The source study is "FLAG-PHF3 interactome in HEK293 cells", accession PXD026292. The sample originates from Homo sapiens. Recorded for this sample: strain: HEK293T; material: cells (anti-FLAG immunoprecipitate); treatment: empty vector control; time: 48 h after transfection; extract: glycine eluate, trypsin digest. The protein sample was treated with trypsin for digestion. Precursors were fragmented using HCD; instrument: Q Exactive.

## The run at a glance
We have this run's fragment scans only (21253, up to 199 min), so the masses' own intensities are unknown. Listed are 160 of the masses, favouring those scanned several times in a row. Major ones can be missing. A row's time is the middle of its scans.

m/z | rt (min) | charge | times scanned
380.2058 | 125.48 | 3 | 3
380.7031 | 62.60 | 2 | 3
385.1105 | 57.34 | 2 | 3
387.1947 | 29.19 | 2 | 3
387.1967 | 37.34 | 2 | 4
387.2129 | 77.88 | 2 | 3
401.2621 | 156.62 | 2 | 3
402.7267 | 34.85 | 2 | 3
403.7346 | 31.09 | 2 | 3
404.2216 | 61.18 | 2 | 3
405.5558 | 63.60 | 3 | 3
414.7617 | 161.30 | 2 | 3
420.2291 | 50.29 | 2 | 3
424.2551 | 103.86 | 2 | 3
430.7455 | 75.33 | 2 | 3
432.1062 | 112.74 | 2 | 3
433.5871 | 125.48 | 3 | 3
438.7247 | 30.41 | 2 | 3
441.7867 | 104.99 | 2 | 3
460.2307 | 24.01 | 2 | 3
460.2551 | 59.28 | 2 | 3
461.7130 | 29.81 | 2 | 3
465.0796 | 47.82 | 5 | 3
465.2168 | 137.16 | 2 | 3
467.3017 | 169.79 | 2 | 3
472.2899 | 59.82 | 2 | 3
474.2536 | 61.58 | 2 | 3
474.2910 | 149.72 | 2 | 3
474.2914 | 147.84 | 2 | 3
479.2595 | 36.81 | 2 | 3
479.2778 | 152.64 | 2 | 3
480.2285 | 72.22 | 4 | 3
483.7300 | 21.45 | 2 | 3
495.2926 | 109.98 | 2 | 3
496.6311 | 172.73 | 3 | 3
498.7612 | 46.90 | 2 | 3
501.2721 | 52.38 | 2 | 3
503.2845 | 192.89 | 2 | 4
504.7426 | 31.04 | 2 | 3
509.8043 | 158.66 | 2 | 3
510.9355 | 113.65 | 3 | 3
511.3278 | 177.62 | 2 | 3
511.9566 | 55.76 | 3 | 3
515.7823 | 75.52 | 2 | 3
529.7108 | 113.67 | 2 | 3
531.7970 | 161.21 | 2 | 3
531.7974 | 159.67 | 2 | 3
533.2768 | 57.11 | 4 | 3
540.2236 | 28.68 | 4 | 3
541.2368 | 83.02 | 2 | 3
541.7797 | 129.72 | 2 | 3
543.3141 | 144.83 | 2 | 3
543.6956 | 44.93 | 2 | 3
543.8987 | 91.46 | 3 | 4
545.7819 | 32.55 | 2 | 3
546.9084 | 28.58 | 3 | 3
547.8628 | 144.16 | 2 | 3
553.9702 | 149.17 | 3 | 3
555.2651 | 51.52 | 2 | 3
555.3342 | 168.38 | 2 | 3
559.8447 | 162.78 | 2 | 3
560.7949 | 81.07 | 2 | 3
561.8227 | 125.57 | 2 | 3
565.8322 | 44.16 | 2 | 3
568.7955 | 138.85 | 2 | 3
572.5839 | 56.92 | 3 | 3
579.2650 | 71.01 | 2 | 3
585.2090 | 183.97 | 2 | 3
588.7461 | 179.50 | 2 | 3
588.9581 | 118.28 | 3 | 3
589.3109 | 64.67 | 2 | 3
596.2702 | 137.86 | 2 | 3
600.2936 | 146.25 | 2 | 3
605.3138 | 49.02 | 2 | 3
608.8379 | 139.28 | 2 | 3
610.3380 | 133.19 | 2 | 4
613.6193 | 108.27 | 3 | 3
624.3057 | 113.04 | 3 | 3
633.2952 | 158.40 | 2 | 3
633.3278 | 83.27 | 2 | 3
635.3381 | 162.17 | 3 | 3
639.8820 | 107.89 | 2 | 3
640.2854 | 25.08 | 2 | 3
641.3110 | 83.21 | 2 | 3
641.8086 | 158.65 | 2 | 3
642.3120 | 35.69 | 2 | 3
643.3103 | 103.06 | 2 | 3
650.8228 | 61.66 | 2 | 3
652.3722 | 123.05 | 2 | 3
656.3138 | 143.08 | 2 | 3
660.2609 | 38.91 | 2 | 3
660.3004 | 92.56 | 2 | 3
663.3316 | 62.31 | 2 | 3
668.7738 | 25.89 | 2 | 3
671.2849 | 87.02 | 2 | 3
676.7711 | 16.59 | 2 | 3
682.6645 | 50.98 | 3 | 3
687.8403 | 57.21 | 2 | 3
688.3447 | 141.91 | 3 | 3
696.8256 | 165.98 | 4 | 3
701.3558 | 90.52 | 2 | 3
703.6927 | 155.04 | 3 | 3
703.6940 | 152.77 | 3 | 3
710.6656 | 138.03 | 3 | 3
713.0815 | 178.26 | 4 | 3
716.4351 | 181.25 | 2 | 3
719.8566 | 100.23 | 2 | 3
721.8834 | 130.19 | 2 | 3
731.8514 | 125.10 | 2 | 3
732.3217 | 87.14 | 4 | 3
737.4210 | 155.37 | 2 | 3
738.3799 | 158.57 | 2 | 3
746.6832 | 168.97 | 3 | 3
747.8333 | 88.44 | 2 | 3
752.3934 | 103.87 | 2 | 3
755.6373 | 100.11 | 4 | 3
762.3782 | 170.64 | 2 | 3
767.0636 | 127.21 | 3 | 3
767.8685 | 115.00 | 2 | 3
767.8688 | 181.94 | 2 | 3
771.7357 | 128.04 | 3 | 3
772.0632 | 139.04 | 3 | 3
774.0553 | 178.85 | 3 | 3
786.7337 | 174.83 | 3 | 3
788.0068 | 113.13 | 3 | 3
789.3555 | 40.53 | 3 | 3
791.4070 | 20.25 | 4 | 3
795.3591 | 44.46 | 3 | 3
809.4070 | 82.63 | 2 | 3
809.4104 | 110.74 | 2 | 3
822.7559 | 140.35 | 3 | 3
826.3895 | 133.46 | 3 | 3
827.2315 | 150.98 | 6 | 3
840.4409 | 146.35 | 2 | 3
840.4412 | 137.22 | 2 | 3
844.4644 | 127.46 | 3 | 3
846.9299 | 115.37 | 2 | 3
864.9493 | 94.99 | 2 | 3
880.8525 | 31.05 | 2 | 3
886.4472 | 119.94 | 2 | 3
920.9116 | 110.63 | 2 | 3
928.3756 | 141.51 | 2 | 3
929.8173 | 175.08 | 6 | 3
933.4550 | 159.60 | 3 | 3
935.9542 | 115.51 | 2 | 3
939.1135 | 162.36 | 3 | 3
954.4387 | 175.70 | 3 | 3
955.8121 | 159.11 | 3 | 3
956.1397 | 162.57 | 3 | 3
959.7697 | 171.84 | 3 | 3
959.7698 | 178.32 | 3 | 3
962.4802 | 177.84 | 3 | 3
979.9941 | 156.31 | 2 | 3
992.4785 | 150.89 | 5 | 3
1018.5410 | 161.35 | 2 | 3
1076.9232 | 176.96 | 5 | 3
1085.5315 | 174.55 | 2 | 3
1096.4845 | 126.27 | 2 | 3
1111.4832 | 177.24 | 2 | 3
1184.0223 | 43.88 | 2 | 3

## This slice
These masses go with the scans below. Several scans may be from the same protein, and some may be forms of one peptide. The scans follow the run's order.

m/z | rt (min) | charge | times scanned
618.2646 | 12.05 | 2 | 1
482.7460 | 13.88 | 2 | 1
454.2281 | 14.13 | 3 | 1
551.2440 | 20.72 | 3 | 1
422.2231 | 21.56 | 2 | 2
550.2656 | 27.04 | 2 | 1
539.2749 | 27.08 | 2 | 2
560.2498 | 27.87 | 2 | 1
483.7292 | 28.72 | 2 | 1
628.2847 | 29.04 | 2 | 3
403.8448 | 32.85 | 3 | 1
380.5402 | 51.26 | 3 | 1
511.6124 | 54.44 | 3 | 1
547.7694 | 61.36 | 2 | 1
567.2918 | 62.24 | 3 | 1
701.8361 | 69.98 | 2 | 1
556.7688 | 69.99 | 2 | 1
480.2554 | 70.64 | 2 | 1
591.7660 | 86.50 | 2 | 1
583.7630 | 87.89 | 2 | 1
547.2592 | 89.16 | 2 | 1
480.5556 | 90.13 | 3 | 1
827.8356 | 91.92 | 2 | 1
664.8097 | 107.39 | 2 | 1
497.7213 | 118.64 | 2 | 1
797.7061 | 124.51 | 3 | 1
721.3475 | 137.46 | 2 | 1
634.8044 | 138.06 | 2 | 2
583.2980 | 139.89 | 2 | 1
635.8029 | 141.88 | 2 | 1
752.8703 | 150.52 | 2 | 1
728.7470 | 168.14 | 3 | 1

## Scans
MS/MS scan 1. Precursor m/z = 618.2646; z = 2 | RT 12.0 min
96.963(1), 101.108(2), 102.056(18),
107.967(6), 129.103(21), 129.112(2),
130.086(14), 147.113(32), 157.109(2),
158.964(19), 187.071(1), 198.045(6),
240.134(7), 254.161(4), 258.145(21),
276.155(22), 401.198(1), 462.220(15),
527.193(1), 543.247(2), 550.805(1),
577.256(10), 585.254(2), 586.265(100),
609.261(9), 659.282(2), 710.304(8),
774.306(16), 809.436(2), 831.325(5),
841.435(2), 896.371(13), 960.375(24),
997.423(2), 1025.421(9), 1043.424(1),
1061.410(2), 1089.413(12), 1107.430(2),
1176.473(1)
Matched peaks: 586.265 -> parent-CH4SO++, 147.113 -> y1, 960.375 -> b8, 276.155 -> y2, 258.145 -> y2-H2O, 129.103 -> y1-H2O, 102.056 -> Imm-E, 774.306 -> b6, 462.220 -> y4, 130.086 -> y1-NH3, 896.371 -> b8-CH4SO, 1089.413 -> b9, 1025.421 -> b9-CH4SO, 609.261 -> parent-H2O++, 831.325 -> b7, 254.161 -> b2, 659.282 -> b5, 1061.410 -> y9-H2O, 101.108 -> Imm-K, 129.112 -> a1, 187.071 -> GE internal, 401.198 -> b3
What it could be:
#1 RPM(+15.99)EEDGEEK, probability 99%
Protein: Interleukin enhancer-binding factor 3 (ILF3, Q12906)

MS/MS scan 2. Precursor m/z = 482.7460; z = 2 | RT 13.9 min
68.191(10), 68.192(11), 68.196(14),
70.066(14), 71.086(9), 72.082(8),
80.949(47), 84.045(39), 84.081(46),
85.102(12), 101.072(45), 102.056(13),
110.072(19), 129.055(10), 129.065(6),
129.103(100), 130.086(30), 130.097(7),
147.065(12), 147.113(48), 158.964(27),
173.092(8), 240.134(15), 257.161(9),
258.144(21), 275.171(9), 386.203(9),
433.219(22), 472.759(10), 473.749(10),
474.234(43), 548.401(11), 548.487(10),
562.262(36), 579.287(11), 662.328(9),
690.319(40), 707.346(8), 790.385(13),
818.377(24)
Matched peaks: 129.103 -> y1-H2O, 147.113 -> y1, 84.081 -> Imm-K-NH3, 101.072 -> Imm-Q, 474.234 -> parent-NH3++, 690.319 -> b5, 84.045 -> Imm-E-H2O, 562.262 -> b4, 130.086 -> y1-NH3, 818.377 -> b6, 433.219 -> b3, 258.144 -> y2-NH3, 102.056 -> Imm-E, 790.385 -> a6, 257.161 -> y2-H2O, 662.328 -> a5, 386.203 -> y3-NH3, 275.171 -> y2
What it could be:
#1 RFEEQQK, probability 98%
Protein: Zinc finger CCHC domain-containing protein 8 (ZCCHC8, Q6NZY4)

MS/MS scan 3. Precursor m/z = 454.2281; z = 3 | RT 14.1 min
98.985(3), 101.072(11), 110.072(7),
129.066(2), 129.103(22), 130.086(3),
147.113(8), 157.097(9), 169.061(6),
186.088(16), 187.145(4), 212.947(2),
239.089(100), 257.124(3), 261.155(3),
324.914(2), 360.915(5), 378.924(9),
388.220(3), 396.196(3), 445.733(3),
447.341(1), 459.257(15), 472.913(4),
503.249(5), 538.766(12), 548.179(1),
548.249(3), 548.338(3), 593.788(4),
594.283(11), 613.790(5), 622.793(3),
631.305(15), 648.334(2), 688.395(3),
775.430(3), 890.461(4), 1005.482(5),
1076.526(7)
Matched peaks: 129.103 -> a2, 186.088 -> GQ internal, 631.305 -> y12++, 459.257 -> y4, 538.766 -> y10++, 594.283 -> y11-NH3++, 101.072 -> Imm-Q, 157.097 -> b2, 147.113 -> y1, 1076.526 -> y10, 1005.482 -> y9, 503.249 -> y9++, 593.788 -> y11-H2O++, 890.461 -> y8, 445.733 -> y8++, 130.086 -> y1-NH3, 388.220 -> y7++, 261.155 -> y2, 622.793 -> y12-NH3++, 257.124 -> GQA internal, 775.430 -> y7, 688.395 -> y6
What it could be:
#1 VGQADDSTKPTNK, probability 99%
Protein: Nuclear pore complex protein Nup214 (NUP214, P35658)

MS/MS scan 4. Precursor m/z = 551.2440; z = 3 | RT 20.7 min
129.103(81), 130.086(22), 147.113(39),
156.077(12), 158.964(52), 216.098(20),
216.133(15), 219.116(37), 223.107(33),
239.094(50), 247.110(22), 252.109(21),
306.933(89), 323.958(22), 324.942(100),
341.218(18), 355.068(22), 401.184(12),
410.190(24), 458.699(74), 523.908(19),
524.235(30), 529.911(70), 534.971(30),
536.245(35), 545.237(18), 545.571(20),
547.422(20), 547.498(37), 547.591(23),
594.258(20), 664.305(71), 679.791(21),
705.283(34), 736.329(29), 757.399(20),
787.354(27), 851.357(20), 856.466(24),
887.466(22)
Matched peaks: 129.103 -> y1-H2O, 458.699 -> b7++, 664.305 -> b5, 529.911 -> parent-CH4SO+++, 147.113 -> y1, 536.245 -> b4, 736.329 -> y7, 787.354 -> y8-CH4SO, 130.086 -> y1-NH3, 679.791 -> b12++, 851.357 -> y8, 594.258 -> b10++, 545.571 -> parent-NH3+++, 545.237 -> parent-H2O+++, 401.184 -> b6++
What it could be:
#1 RSYEQHN(+0.98)GVDGNM(+15.99)K, probability 99%
Protein: Metastasis-associated protein MTA1 (MTA1, Q13330)

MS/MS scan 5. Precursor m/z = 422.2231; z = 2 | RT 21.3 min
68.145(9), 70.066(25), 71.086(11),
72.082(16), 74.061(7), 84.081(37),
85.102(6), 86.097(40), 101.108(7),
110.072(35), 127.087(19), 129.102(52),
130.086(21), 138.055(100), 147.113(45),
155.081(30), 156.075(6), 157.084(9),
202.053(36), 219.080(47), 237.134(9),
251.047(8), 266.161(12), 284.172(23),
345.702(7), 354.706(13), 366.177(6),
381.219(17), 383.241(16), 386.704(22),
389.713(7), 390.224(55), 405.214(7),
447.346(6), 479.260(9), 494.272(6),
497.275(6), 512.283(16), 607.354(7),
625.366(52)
Matched peaks: 390.224 -> parent-CH4SO++, 625.366 -> y5, 129.102 -> y1-H2O, 219.080 -> b2, 147.113 -> y1, 86.097 -> Imm-L/I, 84.081 -> Imm-K-NH3, 110.072 -> Imm-H, 155.081 -> b2-CH4SO, 284.172 -> y2, 386.704 -> y6++, 130.086 -> y1-NH3, 383.241 -> y3, 512.283 -> y4, 72.082 -> Imm-V, 354.706 -> y6-CH4SO++, 266.161 -> y2-H2O, 237.134 -> VH internal, 479.260 -> LEVH internal, 607.354 -> y5-H2O, 101.108 -> Imm-K, 494.272 -> y4-H2O, 366.177 -> EVH internal
What it could be:
#1 AM(+15.99)LEVHK, probability 99%
Protein: Kinesin-like protein KIF11 (KIF11, P52732)

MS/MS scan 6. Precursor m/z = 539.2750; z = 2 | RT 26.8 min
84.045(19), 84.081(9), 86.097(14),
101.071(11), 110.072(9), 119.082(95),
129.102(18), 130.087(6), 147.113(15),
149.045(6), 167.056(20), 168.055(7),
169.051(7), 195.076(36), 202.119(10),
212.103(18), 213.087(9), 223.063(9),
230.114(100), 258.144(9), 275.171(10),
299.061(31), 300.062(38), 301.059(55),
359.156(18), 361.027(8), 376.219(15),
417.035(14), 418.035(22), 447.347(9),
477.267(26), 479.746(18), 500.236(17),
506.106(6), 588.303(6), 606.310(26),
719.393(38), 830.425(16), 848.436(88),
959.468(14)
Matched peaks: 230.114 -> b2, 848.436 -> y7, 719.393 -> y6, 606.310 -> y5, 477.267 -> y4, 84.045 -> Imm-E-H2O, 479.746 -> y8-H2O++, 359.156 -> b3, 212.103 -> b2-H2O, 129.102 -> y1-H2O, 500.236 -> QELE internal, 830.425 -> y7-H2O, 147.113 -> y1, 376.219 -> y3, 86.097 -> Imm-L/I, 959.468 -> y8-NH3, 101.071 -> Imm-Q, 275.171 -> y2, 202.119 -> a2, 213.087 -> b2-NH3, 84.081 -> Imm-K-NH3, 258.144 -> y2-NH3, 130.087 -> y1-NH3, 588.303 -> y5-H2O
What it could be:
#1 TQELETTQK, probability 99%
Protein: Kinesin-like protein KIF11 (KIF11, P52732)

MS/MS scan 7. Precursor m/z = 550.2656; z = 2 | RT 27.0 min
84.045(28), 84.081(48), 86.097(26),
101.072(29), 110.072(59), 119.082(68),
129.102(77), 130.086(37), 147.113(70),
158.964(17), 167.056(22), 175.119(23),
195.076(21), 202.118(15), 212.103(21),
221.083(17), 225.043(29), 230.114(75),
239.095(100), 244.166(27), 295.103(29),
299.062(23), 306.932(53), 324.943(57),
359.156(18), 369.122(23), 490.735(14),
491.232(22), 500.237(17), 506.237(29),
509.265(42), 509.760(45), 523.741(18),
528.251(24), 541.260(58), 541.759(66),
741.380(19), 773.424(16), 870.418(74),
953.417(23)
Matched peaks: 129.102 -> y1-H2O, 230.114 -> b2, 870.418 -> y7, 147.113 -> y1, 541.759 -> parent-H2O++ iso1, 541.260 -> parent-H2O++, 84.081 -> Imm-K-NH3, 130.086 -> y1-NH3, 101.072 -> Imm-Q, 84.045 -> Imm-E-H2O, 86.097 -> Imm-L/I, 953.417 -> b8, 491.232 -> y8-NH3++, 212.103 -> b2-H2O, 741.380 -> y6, 359.156 -> b3, 202.118 -> a2, 490.735 -> y8-H2O++
What it could be:
#1 TQELETTQK with a sodium ion in place of a proton (+21.982 Da); the site is not settled, probability 40%
Protein: Kinesin-like protein KIF11 (KIF11, P52732), if the peptide is right

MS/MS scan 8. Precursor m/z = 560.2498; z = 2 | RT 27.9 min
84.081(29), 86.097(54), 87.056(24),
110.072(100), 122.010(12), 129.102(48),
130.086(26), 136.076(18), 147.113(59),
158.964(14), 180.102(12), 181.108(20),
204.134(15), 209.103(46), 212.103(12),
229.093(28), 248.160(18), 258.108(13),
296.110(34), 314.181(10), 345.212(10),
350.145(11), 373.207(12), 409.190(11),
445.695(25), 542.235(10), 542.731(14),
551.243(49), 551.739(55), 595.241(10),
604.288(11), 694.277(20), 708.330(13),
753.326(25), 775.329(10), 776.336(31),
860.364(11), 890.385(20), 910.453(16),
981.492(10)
Matched peaks: 110.072 -> Imm-H, 147.113 -> y1, 551.739 -> parent-NH3++, 86.097 -> Imm-L/I, 551.243 -> parent-H2O++, 129.102 -> y1-H2O, 296.110 -> y2, 84.081 -> Imm-K-NH3, 130.086 -> y1-NH3, 445.695 -> y7++, 753.326 -> y6, 890.385 -> y7, 694.277 -> b6-NH3, 258.108 -> QE internal, 212.103 -> b2-H2O, 409.190 -> y3, 350.145 -> b3-NH3
What it could be:
#1 QTHSQELC(+45.99)K, probability 99%
Protein: Kinesin-like protein KIF11 (KIF11, P52732)

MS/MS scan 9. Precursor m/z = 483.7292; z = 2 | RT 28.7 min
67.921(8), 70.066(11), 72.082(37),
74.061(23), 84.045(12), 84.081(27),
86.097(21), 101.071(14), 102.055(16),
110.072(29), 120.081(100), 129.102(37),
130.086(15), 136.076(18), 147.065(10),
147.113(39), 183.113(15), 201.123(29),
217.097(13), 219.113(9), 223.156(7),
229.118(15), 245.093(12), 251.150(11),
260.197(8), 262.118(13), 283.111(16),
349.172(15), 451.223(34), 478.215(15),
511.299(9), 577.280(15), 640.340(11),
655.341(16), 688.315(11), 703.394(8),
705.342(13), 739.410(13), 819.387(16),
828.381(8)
Matched peaks: 120.081 -> Imm-F, 147.113 -> y1, 72.082 -> Imm-V, 129.102 -> y1-H2O, 201.123 -> VE-CO internal, 84.081 -> Imm-K-NH3, 102.055 -> Imm-E, 819.387 -> y7, 349.172 -> y3, 478.215 -> y4, 229.118 -> VE internal, 577.280 -> y5, 130.086 -> y1-NH3, 101.071 -> Imm-Q, 262.118 -> b2, 705.342 -> y6, 84.045 -> Imm-E-H2O, 245.093 -> b2-NH3, 688.315 -> y6-NH3
What it could be:
#1 FNQVESDK, probability 99%
Protein: Polypeptide N-acetylgalactosaminyltransferase 2 (GALNT2, Q10471)

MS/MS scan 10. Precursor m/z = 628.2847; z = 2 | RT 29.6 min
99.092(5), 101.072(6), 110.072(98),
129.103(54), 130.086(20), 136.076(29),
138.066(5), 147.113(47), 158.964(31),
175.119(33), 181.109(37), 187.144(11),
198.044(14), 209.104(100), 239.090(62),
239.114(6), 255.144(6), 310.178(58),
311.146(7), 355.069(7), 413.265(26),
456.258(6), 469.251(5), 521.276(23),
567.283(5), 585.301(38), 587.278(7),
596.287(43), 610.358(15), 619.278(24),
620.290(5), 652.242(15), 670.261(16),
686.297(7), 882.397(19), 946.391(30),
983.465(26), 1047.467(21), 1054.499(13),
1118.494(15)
Matched peaks: no ion series assigned
What it could be: not identified

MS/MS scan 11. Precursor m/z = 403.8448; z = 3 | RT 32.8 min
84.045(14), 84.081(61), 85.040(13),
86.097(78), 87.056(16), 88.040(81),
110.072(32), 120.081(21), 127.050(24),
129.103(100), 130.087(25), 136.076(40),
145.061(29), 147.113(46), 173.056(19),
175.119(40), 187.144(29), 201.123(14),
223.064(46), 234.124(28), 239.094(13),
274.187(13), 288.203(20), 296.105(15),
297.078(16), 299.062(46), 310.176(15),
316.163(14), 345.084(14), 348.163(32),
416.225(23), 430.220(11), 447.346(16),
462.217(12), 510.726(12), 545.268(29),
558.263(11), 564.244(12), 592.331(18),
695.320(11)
Matched peaks: 129.103 -> y1-H2O, 88.040 -> a1, 86.097 -> Imm-L/I, 84.081 -> Imm-K-NH3, 147.113 -> y1, 136.076 -> Imm-Y, 348.163 -> y5++, 110.072 -> Imm-H, 145.061 -> a2, 130.087 -> y1-NH3, 173.056 -> b2, 87.056 -> Imm-N, 310.176 -> y2, 316.163 -> y5-CH4SO++, 462.217 -> y7++, 510.726 -> y8-NH3++, 430.220 -> y7-CH4SO++, 558.263 -> y4, 695.320 -> y5
What it could be:
#1 DGNDLHM(+15.99)TYK, probability 99%
Protein: DnaJ homolog subfamily A member 2 (DNAJA2, O60884)

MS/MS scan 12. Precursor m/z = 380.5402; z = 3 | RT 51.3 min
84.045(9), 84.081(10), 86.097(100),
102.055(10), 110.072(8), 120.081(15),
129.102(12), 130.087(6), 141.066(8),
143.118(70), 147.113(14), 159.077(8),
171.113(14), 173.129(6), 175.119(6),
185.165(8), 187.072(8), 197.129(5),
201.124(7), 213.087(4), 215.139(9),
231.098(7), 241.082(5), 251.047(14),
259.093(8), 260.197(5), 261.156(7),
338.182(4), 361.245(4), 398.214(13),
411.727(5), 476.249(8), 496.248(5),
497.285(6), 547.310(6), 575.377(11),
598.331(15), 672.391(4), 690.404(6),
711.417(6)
Matched peaks: 86.097 -> Imm-L/I, 143.118 -> a2, 598.331 -> y5, 171.113 -> b2, 147.113 -> y1, 398.214 -> y3, 129.102 -> y1-H2O, 84.081 -> Imm-K-NH3, 102.055 -> Imm-E, 84.045 -> Imm-E-H2O, 215.139 -> IT internal, 110.072 -> Imm-H, 259.093 -> EE internal, 476.249 -> y8-H2O++, 261.156 -> y2, 231.098 -> EE-CO internal, 201.124 -> TV internal, 173.129 -> TV-CO internal, 497.285 -> y4, 130.087 -> y1-NH3, 711.417 -> y6, 411.727 -> y7-H2O++, 241.082 -> EE-H2O internal, 197.129 -> IT-H2O internal, 338.182 -> TVH internal
What it could be:
#1 GLEEITVHNK, probability 99%
Protein: Kinesin-like protein KIF11 (KIF11, P52732)

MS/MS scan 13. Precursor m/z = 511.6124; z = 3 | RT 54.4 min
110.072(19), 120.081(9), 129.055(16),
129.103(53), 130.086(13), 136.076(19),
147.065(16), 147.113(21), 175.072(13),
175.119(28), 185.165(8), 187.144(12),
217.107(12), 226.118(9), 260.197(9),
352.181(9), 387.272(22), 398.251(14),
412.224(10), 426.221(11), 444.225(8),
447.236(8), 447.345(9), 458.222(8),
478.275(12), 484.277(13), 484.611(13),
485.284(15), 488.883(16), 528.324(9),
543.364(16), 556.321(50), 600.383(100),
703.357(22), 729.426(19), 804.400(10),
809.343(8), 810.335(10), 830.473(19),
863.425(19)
Matched peaks: 600.383 -> y6, 556.321 -> b5, 175.119 -> y1, 703.357 -> b6, 387.272 -> y3, 830.473 -> y8, 729.426 -> y7, 543.364 -> y5, 485.284 -> b4, 398.251 -> b3, 804.400 -> b7, 528.324 -> a5, 352.181 -> b6++, 458.222 -> b8-H2O++
What it could be:
#1 RLQSAM(+15.99)TEGGVVLR, probability 99%
Protein: Large ribosomal subunit protein uL18m (MRPL18, Q9H0U6)

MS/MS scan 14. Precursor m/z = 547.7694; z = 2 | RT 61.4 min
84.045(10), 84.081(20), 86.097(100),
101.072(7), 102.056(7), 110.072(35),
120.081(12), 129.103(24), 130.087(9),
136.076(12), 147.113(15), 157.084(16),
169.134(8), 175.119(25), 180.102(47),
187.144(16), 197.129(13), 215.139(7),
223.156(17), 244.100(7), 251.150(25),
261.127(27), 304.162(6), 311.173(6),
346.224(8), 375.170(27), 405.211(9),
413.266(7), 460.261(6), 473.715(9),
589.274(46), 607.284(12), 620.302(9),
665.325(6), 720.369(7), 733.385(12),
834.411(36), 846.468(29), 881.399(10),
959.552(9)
Matched peaks: 86.097 -> Imm-L/I, 589.274 -> y4-H2O, 834.411 -> y6, 261.127 -> b2, 375.170 -> b3, 175.119 -> y1, 197.129 -> b2-CH4SO, 607.284 -> y4, 84.045 -> Imm-E-H2O, 405.211 -> y3, 720.369 -> y5, 102.056 -> Imm-E, 304.162 -> y2, 311.173 -> b3-CH4SO
What it could be:
#1 LM(+15.99)NLW(+15.99)TER, probability 90%
Protein: Kinesin-like protein KIF11 (KIF11, P52732)

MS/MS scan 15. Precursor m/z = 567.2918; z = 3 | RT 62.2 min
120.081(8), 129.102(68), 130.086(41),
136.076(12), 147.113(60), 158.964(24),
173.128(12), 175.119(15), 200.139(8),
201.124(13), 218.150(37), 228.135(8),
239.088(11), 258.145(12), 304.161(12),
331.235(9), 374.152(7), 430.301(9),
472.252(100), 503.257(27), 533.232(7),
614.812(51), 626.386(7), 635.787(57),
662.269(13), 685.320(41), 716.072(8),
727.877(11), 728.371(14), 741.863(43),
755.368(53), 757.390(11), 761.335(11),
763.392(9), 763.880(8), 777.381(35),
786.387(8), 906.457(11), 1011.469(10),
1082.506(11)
Matched peaks: 472.252 -> b4, 129.102 -> y1-H2O, 147.113 -> y1, 635.787 -> b11++, 755.368 -> b7, 614.812 -> y11++, 741.863 -> b13++, 130.086 -> y1-NH3, 685.320 -> b12++, 218.150 -> y2, 777.381 -> b14++, 201.124 -> y2-NH3, 331.235 -> y3, 430.301 -> y4, 200.139 -> y2-H2O
What it could be:
#1 RSLDPADERDDVLAK, probability 90%
Protein: Transcriptional repressor p66-beta (GATAD2B, Q8WXI9)

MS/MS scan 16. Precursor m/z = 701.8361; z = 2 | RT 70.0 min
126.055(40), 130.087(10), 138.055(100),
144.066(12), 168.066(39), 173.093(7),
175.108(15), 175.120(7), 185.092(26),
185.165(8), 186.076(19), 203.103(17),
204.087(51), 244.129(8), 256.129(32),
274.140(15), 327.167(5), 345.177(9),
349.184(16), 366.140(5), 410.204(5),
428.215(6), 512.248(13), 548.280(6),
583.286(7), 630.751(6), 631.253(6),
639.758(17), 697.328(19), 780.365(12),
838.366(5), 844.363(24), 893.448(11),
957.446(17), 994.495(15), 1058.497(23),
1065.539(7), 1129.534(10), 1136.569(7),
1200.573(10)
Matched peaks: 256.129 -> b3-H2O, 185.092 -> b2-H2O, 844.363 -> y7, 1058.497 -> y9, 697.328 -> y6, 957.446 -> y8, 203.103 -> b2, 349.184 -> y3, 175.108 -> a2, 274.140 -> b3, 994.495 -> y9-CH4SO, 512.248 -> y4, 780.365 -> y7-CH4SO, 893.448 -> y8-CH4SO, 1129.534 -> y10, 1200.573 -> y11, 345.177 -> b4, 244.129 -> TAA internal, 173.093 -> TA internal, 1065.539 -> y10-CH4SO, 583.286 -> y5, 175.120 -> y1, 1136.569 -> y11-CH4SO, 428.215 -> b5-H2O, 327.167 -> b4-H2O
What it could be:
#1 TTAATLM(+15.99)NAYSSR, probability 99%
Protein: Kinesin-like protein KIF11 (KIF11, P52732)

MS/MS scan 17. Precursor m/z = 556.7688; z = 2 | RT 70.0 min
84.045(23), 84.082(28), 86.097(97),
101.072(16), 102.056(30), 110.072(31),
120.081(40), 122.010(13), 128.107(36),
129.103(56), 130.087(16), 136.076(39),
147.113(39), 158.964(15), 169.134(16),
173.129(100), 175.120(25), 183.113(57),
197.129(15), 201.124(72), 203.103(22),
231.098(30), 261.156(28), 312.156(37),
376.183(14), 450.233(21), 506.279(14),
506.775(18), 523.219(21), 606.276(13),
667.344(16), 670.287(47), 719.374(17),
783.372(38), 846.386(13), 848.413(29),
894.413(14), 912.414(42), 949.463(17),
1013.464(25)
Matched peaks: 173.129 -> a2, 86.097 -> Imm-L/I, 201.124 -> b2, 183.113 -> b2-H2O, 129.103 -> y1-H2O, 670.287 -> y5, 912.414 -> y7, 120.081 -> Imm-F, 147.113 -> y1, 783.372 -> y6, 312.156 -> b3-H2O, 231.098 -> TE internal, 102.056 -> Imm-E, 848.413 -> y7-CH4SO, 84.082 -> Imm-K-NH3, 261.156 -> y2, 1013.464 -> y8, 84.045 -> Imm-E-H2O, 203.103 -> TE-CO internal, 523.219 -> y4, 949.463 -> y8-CH4SO, 719.374 -> y6-CH4SO, 130.087 -> y1-NH3, 894.413 -> y7-H2O, 376.183 -> y3
What it could be:
#1 VTELFM(+15.99)DNK, probability 99%
Protein: Kinesin-like protein KIF11 (KIF11, P52732)

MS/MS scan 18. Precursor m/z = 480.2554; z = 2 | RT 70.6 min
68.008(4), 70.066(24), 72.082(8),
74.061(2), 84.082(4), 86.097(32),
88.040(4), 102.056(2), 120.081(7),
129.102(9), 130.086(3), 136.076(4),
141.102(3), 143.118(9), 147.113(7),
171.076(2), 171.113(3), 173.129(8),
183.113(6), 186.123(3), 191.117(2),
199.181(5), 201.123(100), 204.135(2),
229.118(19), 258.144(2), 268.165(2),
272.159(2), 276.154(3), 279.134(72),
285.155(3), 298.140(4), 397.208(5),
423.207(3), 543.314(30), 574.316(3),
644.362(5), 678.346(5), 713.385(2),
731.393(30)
Matched peaks: 201.123 -> a2, 86.097 -> Imm-L/I, 731.393 -> y7, 543.314 -> y5, 70.066 -> Imm-P, 229.118 -> b2, 129.102 -> y1-H2O, 143.118 -> GL-CO internal, 147.113 -> y1, 644.362 -> y6, 397.208 -> PGLE internal, 84.082 -> Imm-K-NH3, 88.040 -> a1, 298.140 -> b3-H2O, 171.113 -> GL internal, 276.154 -> y2, 130.086 -> y1-NH3, 258.144 -> y2-H2O, 713.385 -> y7-H2O, 74.061 -> Imm-T, 272.159 -> y5++, 268.165 -> PGL internal, 102.056 -> Imm-E
What it could be:
#1 DLSTPGLEK, probability 99%
Protein: Microtubule-associated protein 1B (MAP1B, P46821)

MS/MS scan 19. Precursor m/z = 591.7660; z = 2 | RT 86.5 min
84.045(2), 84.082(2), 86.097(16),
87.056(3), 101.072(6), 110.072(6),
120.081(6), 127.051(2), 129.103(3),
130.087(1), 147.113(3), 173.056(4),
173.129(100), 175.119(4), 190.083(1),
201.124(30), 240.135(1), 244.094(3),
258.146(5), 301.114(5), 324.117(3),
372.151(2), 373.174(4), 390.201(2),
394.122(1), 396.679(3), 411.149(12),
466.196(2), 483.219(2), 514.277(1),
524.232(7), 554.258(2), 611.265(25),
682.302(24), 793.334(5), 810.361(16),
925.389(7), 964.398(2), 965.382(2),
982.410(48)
Matched peaks: 173.129 -> a2, 982.410 -> y9, 201.124 -> b2, 611.265 -> y5, 682.302 -> y6, 810.361 -> y7, 86.097 -> Imm-L/I, 411.149 -> y3, 925.389 -> y8, 524.232 -> y4, 101.072 -> Imm-Q, 258.146 -> b3, 301.114 -> GDQ internal, 793.334 -> y7-NH3, 173.056 -> GD internal, 373.174 -> b4, 175.119 -> y1, 396.679 -> y7-H2O++, 324.117 -> y2, 244.094 -> DQ internal, 965.382 -> y9-NH3, 84.045 -> Imm-Q-NH3, 554.258 -> b6-H2O, 483.219 -> b5-H2O, 964.398 -> y9-H2O, 372.151 -> GDQA internal, 240.135 -> b3-H2O, 394.122 -> y3-NH3
What it could be:
#1 SLGDQASISC(+45.99)R, probability 99%

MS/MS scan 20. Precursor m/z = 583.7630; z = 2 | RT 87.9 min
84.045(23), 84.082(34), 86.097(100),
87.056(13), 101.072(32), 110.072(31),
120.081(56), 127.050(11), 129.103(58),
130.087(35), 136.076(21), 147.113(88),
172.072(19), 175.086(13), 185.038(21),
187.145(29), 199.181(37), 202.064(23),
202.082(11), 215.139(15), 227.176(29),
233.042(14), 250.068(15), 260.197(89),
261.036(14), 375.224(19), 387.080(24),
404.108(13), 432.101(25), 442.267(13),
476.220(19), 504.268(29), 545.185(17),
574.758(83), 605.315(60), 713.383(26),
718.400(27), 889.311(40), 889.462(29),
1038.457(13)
Matched peaks: 86.097 -> Imm-L/I, 260.197 -> y2, 147.113 -> y1, 574.758 -> parent-H2O++, 605.315 -> y5, 129.103 -> y1-H2O, 889.311 -> b8-H2O, 130.087 -> y1-NH3, 84.082 -> Imm-K-NH3, 101.072 -> a1, 187.145 -> LT-CO internal, 504.268 -> y4, 889.462 -> y8, 718.400 -> y6, 432.101 -> b4-NH3, 84.045 -> Imm-E-H2O, 375.224 -> y3, 172.072 -> GN internal, 545.185 -> b5-NH3, 215.139 -> LT internal, 250.068 -> a2, 261.036 -> b2-NH3, 1038.457 -> y9, 87.056 -> Imm-N
What it could be:
#1 QC(+45.99)GNLTEDLK, probability 99%
Protein: Kinesin-like protein KIF11 (KIF11, P52732)

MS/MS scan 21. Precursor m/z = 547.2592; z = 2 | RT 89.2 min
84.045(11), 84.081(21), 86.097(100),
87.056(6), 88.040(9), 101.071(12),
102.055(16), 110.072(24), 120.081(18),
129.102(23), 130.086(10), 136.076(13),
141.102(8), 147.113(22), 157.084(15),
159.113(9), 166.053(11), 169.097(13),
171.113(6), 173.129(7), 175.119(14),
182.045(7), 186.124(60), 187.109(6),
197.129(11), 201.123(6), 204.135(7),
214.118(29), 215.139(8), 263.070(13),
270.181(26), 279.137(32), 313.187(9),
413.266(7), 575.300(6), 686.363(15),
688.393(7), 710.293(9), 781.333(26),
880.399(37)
Matched peaks: 86.097 -> Imm-L/I, 186.124 -> a2, 880.399 -> y8, 214.118 -> b2, 781.333 -> y7, 270.181 -> VVA internal, 102.055 -> Imm-E, 175.119 -> y1, 84.045 -> Imm-E-H2O, 313.187 -> b3, 710.293 -> y6, 173.129 -> SI-CO internal, 87.056 -> a1, 171.113 -> VA internal, 201.123 -> SI internal
What it could be:
#1 NVVAC(+45.99)ESIGR, probability 90%
Protein: Large ribosomal subunit protein uL18m (MRPL18, Q9H0U6)

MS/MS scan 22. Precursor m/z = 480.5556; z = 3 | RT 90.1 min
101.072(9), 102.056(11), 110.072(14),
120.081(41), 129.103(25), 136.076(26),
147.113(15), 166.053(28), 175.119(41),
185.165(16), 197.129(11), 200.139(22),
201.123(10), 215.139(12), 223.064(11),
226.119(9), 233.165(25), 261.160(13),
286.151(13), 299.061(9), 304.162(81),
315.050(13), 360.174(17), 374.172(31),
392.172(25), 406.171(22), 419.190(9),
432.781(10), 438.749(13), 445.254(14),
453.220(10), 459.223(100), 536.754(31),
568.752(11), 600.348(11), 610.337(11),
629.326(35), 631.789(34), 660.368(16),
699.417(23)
Matched peaks: 459.223 -> parent-CH4SO+++, 304.162 -> y2, 175.119 -> y1, 629.326 -> y5, 286.151 -> y2-H2O, 197.129 -> b2-CH4SO, 102.056 -> Imm-E, 419.190 -> y3
What it could be:
#1 IM(+15.99)NVIGEPIDER + a calcium ion in place of two protons (+37.947 Da) (site open), probability 40%
Protein: ATP synthase F(1) complex subunit beta, mitochondrial (ATP5F1B, P06576), if the peptide is right

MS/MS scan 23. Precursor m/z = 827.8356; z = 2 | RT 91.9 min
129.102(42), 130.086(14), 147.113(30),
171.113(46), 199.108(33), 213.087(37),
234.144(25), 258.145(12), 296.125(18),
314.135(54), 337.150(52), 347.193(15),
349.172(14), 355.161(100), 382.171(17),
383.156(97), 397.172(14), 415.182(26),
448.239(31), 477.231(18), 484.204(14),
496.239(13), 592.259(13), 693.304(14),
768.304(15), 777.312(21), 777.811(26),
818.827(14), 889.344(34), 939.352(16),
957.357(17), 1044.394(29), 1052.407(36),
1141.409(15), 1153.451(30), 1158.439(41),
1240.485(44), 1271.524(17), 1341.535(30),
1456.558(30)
Matched peaks: 314.135 -> b3, 171.113 -> a2, 1240.485 -> y10, 129.102 -> y1-H2O, 213.087 -> PD internal, 1052.407 -> y8, 889.344 -> y7, 199.108 -> b2, 448.239 -> y4, 1153.451 -> y9, 147.113 -> y1, 1456.558 -> y12, 1341.535 -> y11, 777.811 -> y13++ iso1, 415.182 -> b4, 777.312 -> y13++, 296.125 -> b3-H2O, 768.304 -> y13-H2O++, 347.193 -> y3, 484.204 -> b5-H2O, 818.827 -> parent-H2O++, 397.172 -> b4-H2O, 130.086 -> y1-NH3, 258.145 -> y2-H2O
What it could be:
#1 TPDTSTYC(+45.99)YETAEK, probability 99%
Protein: Microtubule-associated protein 1B (MAP1B, P46821)

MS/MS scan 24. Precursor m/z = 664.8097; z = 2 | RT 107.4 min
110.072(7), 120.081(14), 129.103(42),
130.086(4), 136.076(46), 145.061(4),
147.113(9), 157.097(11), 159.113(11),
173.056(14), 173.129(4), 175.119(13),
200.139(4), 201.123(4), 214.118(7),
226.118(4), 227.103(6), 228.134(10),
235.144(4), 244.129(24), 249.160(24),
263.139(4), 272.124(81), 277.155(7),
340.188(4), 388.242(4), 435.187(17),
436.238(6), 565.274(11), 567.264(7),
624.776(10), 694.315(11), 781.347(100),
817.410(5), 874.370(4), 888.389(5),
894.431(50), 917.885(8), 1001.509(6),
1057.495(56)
Matched peaks: 781.347 -> y6, 272.124 -> b3, 1057.495 -> y8, 894.431 -> y7, 136.076 -> Imm-Y, 129.103 -> GV-CO internal, 249.160 -> YI-CO internal, 244.129 -> a3, 435.187 -> b4, 120.081 -> Imm-F, 173.056 -> b2, 175.119 -> y1, 694.315 -> y5, 157.097 -> GV internal, 565.274 -> y4, 277.155 -> YI internal, 235.144 -> VY-CO internal, 201.123 -> IS internal, 145.061 -> a2, 263.139 -> VY internal, 173.129 -> IS-CO internal
What it could be:
#1 N(+0.98)GVYISEENFR, probability 98%
Protein: Kinesin-like protein KIF11 (KIF11, P52732)

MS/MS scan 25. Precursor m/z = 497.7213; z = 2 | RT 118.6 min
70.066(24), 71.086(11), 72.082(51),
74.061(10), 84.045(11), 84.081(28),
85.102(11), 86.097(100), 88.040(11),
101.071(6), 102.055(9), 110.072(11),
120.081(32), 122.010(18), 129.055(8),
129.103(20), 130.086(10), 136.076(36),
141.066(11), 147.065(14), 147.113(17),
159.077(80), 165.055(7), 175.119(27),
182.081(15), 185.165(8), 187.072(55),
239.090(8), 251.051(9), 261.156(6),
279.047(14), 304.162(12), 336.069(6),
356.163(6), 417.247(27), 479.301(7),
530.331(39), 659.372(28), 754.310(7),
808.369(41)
Matched peaks: 86.097 -> Imm-L/I, 159.077 -> a2, 187.072 -> b2, 808.369 -> y6, 530.331 -> y4, 659.372 -> y5, 417.247 -> y3, 175.119 -> y1, 279.047 -> C(+45.99)E internal, 304.162 -> y2, 88.040 -> a1, 84.045 -> Imm-E-H2O, 102.055 -> Imm-E, 251.051 -> C(+45.99)E-CO internal, 336.069 -> b3
What it could be:
#1 DAC(+45.99)ELIER, probability 99%
Protein: Translation machinery-associated protein 16 (TMA16, Q96EY4)

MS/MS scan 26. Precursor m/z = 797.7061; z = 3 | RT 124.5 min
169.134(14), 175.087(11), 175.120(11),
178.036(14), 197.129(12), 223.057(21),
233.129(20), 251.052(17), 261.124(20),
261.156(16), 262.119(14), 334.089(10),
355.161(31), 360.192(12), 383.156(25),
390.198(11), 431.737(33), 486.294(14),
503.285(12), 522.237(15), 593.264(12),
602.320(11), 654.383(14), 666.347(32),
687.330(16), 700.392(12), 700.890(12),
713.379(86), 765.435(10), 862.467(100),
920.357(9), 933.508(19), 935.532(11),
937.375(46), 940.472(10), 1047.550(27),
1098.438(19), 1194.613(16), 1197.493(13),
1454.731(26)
Matched peaks: 862.467 -> y7, 937.375 -> b8, 431.737 -> y7++, 666.347 -> y5, 1047.550 -> y9, 1454.731 -> y12, 223.057 -> a2, 261.124 -> PY internal, 233.129 -> PY-CO internal, 933.508 -> y8, 251.052 -> b2, 261.156 -> y2, 1194.613 -> y10, 522.237 -> PYFN internal, 169.134 -> VP-CO internal, 262.119 -> FN internal, 1197.493 -> b10, 503.285 -> y4, 197.129 -> VP internal, 360.192 -> VPY internal, 602.320 -> PVYLE internal, 390.198 -> y3, 334.089 -> b3-H2O, 920.357 -> b8-NH3
What it could be:
#1 C(+45.99)TTDENKVPYFNAPVYLENK, probability 99%
Protein: H/ACA ribonucleoprotein complex subunit 1 (GAR1, Q9NY12)

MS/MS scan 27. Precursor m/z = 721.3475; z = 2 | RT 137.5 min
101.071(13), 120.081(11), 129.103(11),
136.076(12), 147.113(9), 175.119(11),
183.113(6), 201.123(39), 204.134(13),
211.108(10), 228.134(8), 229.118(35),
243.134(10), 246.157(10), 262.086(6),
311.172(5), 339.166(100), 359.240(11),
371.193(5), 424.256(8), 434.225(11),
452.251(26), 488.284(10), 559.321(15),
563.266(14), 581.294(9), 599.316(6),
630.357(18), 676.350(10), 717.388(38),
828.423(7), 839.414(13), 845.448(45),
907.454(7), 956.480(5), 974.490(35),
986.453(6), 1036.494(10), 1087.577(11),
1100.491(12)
Matched peaks: 201.123 -> a2, 229.118 -> b2, 563.266 -> y5, 839.414 -> y7, 204.134 -> y2, 136.076 -> Imm-Y, 1100.491 -> y9, 129.103 -> y1-H2O, 434.225 -> y4, 211.108 -> b2-H2O, 676.350 -> y6, 1036.494 -> y9-CH4SO, 147.113 -> y1, 986.453 -> y8
What it could be:
#1 DLLNM(+15.99)YIETEGK, probability 99%
Protein: Heat shock protein 105 kDa (HSPH1, Q92598)

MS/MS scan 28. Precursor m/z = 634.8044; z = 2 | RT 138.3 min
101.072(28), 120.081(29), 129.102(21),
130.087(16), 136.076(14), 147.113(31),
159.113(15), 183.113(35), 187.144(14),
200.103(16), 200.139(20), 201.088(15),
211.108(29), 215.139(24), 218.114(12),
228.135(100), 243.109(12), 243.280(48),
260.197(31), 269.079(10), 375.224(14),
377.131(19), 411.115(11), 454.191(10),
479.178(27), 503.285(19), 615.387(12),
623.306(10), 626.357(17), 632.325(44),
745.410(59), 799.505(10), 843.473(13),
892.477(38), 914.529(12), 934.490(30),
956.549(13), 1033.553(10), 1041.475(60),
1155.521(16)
Matched peaks: 228.135 -> b2, 1041.475 -> y8, 745.410 -> y6, 632.325 -> y5, 892.477 -> y7, 260.197 -> y2, 147.113 -> y1, 211.108 -> b2-NH3, 120.081 -> Imm-F, 101.072 -> Imm-Q, 129.102 -> y1-H2O, 200.139 -> a2, 503.285 -> y4, 377.131 -> b3, 1155.521 -> y9, 130.087 -> y1-NH3, 375.224 -> y3, 411.115 -> NC(+45.99)F internal
What it could be:
#1 LNC(+45.99)FLEQDLK, probability 99%
Protein: Kinesin-like protein KIF11 (KIF11, P52732)

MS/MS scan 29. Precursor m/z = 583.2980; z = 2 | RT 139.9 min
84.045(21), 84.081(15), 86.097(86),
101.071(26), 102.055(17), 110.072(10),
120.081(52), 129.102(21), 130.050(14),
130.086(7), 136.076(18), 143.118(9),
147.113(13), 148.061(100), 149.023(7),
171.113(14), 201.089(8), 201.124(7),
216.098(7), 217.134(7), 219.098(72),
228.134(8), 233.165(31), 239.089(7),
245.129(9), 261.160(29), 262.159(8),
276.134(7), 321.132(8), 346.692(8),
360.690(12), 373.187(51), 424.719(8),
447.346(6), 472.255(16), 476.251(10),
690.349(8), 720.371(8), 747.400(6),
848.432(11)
Matched peaks: 148.061 -> y1, 86.097 -> Imm-L/I, 219.098 -> y2, 120.081 -> Imm-F, 373.187 -> QPF internal, 233.165 -> a2, 261.160 -> b2, 101.071 -> Imm-Q, 84.045 -> Imm-E-H2O, 102.055 -> Imm-E, 472.255 -> PFQV internal, 171.113 -> VA internal, 130.050 -> y1-H2O, 848.432 -> b7, 476.251 -> b4, 143.118 -> VA-CO internal, 245.129 -> PF internal, 201.089 -> y2-H2O, 690.349 -> y6, 720.371 -> b6, 228.134 -> QV internal, 217.134 -> PF-CO internal, 201.124 -> LS internal, 276.134 -> FQ internal, 216.098 -> SQ internal
What it could be:
#1 FLSQPFQVAE, probability 99%
Protein: ATP synthase F(1) complex subunit beta, mitochondrial (ATP5F1B, P06576)

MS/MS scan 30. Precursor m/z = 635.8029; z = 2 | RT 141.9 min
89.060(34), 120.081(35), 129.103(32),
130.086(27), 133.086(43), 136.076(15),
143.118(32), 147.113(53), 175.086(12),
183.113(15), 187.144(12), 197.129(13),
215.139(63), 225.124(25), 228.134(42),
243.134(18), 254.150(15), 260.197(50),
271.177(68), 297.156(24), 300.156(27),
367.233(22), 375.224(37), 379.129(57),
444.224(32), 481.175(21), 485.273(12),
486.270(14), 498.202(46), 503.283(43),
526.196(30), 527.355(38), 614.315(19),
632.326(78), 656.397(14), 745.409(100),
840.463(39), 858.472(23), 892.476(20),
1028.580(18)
Compared with scan 28, this peptide measures about 2.00 Da heavier. Shared peaks include that scan's b2, y1, y2, y3, y4, y5, y6 and y7. Shifted by that mass: that scan's b3 to 379.129.
Matched peaks: 745.409 -> y6, 632.326 -> y5, 215.139 -> LE-CO internal, 379.129 -> b3, 147.113 -> y1, 260.197 -> y2, 498.202 -> a4, 503.283 -> y4, 228.134 -> b2, 375.224 -> y3, 120.081 -> Imm-F, 129.103 -> y1-H2O, 526.196 -> b4, 130.086 -> y1-NH3, 225.124 -> LE-H2O internal, 892.476 -> y7, 614.315 -> y5-H2O, 243.134 -> LE internal, 485.273 -> y4-H2O
What it could be:
#1 LNC(+47.98)FLEQDLK, probability 90%
Protein: Kinesin-like protein KIF11 (KIF11, P52732)

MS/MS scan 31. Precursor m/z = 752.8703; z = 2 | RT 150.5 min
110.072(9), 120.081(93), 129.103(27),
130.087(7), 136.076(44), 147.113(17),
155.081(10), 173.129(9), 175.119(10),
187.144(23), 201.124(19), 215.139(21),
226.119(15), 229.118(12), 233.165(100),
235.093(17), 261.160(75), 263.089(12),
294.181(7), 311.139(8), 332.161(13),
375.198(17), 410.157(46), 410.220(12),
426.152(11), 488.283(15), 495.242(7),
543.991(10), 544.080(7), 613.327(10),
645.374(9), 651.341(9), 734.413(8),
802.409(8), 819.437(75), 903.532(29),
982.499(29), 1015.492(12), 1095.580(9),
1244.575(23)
Matched peaks: 233.165 -> a2, 120.081 -> Imm-F, 261.160 -> b2, 819.437 -> y7, 410.157 -> b3, 136.076 -> Imm-Y, 982.499 -> y8, 129.103 -> y1-H2O, 1244.575 -> b10, 147.113 -> y1, 375.198 -> y3, 235.093 -> IC(+45.99)-CO internal, 488.283 -> y4, 332.161 -> YPA internal, 263.089 -> IC(+45.99) internal, 410.220 -> y7++, 426.152 -> C(+45.99)IY internal, 651.341 -> y5, 1095.580 -> y9, 802.409 -> y7-NH3, 130.087 -> y1-NH3
What it could be:
#1 FIC(+45.99)IYPAYLNNK, probability 99%
Protein: Signal recognition particle 19 kDa protein (SRP19, P09132)

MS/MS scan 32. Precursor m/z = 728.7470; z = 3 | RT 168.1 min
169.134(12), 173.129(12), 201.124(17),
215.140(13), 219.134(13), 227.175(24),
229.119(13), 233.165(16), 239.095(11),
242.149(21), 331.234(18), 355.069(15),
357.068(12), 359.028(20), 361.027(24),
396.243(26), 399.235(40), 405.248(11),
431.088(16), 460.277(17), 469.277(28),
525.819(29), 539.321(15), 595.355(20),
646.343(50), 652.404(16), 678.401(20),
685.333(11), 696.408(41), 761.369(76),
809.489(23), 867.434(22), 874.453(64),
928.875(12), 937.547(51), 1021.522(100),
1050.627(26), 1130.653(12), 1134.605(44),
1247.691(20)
Matched peaks: 1021.522 -> y9, 761.369 -> y7, 874.453 -> y8, 937.547 -> b9, 646.343 -> y6, 1134.605 -> y10, 696.408 -> b7, 399.235 -> b4, 525.819 -> b10++, 469.277 -> b9++, 396.243 -> b8-H2O++, 1050.627 -> b10, 227.175 -> LL internal, 809.489 -> b8, 242.149 -> LQ internal, 1247.691 -> y11, 595.355 -> b6, 331.234 -> y3, 460.277 -> y4, 201.124 -> VT internal, 652.404 -> PVTLQL internal, 539.321 -> PVTLQ internal, 229.119 -> LD internal, 215.140 -> TL internal, 173.129 -> VT-CO internal, 405.248 -> b8++
What it could be:
#1 KQAAPVTLQLLFLDGEEALK, probability 99%
Protein: Glutaminyl-peptide cyclotransferase-like protein (QPCTL, Q9NXS2)

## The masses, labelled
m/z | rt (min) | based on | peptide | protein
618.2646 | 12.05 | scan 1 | RPM(+15.99)EEDGEEK | ILF3
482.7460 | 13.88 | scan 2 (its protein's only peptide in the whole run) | RFEEQQK | ZCCHC8 (rests on one peptide)
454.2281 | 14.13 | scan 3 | VGQADDSTKPTNK | NUP214
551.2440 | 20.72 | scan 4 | RSYEQHN(+0.98)GVDGNM(+15.99)K | MTA1
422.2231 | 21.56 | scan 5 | AM(+15.99)LEVHK | KIF11
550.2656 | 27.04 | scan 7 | TQELETTQK and a sodium ion in place of a proton (+21.982 Da), position not fixed by the fragments (only a guess) | KIF11, if the peptide is right
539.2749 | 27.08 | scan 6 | TQELETTQK | KIF11
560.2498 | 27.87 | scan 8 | QTHSQELC(+45.99)K | KIF11
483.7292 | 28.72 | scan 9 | FNQVESDK | GALNT2
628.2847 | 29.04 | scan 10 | unlabelled | -
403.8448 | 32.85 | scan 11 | DGNDLHM(+15.99)TYK | DNAJA2
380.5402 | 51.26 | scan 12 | GLEEITVHNK | KIF11
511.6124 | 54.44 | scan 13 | RLQSAM(+15.99)TEGGVVLR | MRPL18
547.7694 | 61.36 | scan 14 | LM(+15.99)NLW(+15.99)TER | KIF11
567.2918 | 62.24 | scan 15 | RSLDPADERDDVLAK | GATAD2B
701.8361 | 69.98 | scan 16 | TTAATLM(+15.99)NAYSSR | KIF11
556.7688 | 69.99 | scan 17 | VTELFM(+15.99)DNK | KIF11
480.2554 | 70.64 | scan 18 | DLSTPGLEK | MAP1B
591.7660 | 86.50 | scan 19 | SLGDQASISC(+45.99)R | -
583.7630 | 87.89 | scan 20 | QC(+45.99)GNLTEDLK | KIF11
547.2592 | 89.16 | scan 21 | NVVAC(+45.99)ESIGR | MRPL18
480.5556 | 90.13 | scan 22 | IM(+15.99)NVIGEPIDER with a calcium ion in place of two protons (+37.947 Da) (unlocalised) (only a guess) | ATP5F1B, if the peptide is right
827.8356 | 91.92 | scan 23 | TPDTSTYC(+45.99)YETAEK | MAP1B
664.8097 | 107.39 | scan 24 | N(+0.98)GVYISEENFR | KIF11
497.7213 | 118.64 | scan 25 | DAC(+45.99)ELIER | TMA16
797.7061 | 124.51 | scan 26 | C(+45.99)TTDENKVPYFNAPVYLENK | GAR1
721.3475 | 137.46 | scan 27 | DLLNM(+15.99)YIETEGK | HSPH1
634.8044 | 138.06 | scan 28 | LNC(+45.99)FLEQDLK | KIF11
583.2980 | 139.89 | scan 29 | FLSQPFQVAE | ATP5F1B
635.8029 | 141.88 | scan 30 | LNC(+47.98)FLEQDLK | KIF11
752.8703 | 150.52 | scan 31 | FIC(+45.99)IYPAYLNNK | SRP19
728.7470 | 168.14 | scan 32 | KQAAPVTLQLLFLDGEEALK | QPCTL

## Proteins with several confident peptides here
- Scans 5, 6, 8, 12, 14, 16, 17, 20, 24, 28 and 30: 10 peptides of Kinesin-like protein KIF11 (KIF11, P52732). These scans cover residues 198-207, 222-234, 396-406, 436-444, 458-466, 558-564, 703-712, 716-732 and 909-918 of its 1056 residues. Scan 7 may belong here too.
- Scans 13 and 21: 2 peptides of Large ribosomal subunit protein uL18m (MRPL18, Q9H0U6). These scans cover residues 121-130 and 160-173 of its 180 residues.
- Scans 18 and 23: 2 peptides of Microtubule-associated protein 1B (MAP1B, P46821). These scans cover residues 1850-1858 and 2034-2047 of its 2468 residues.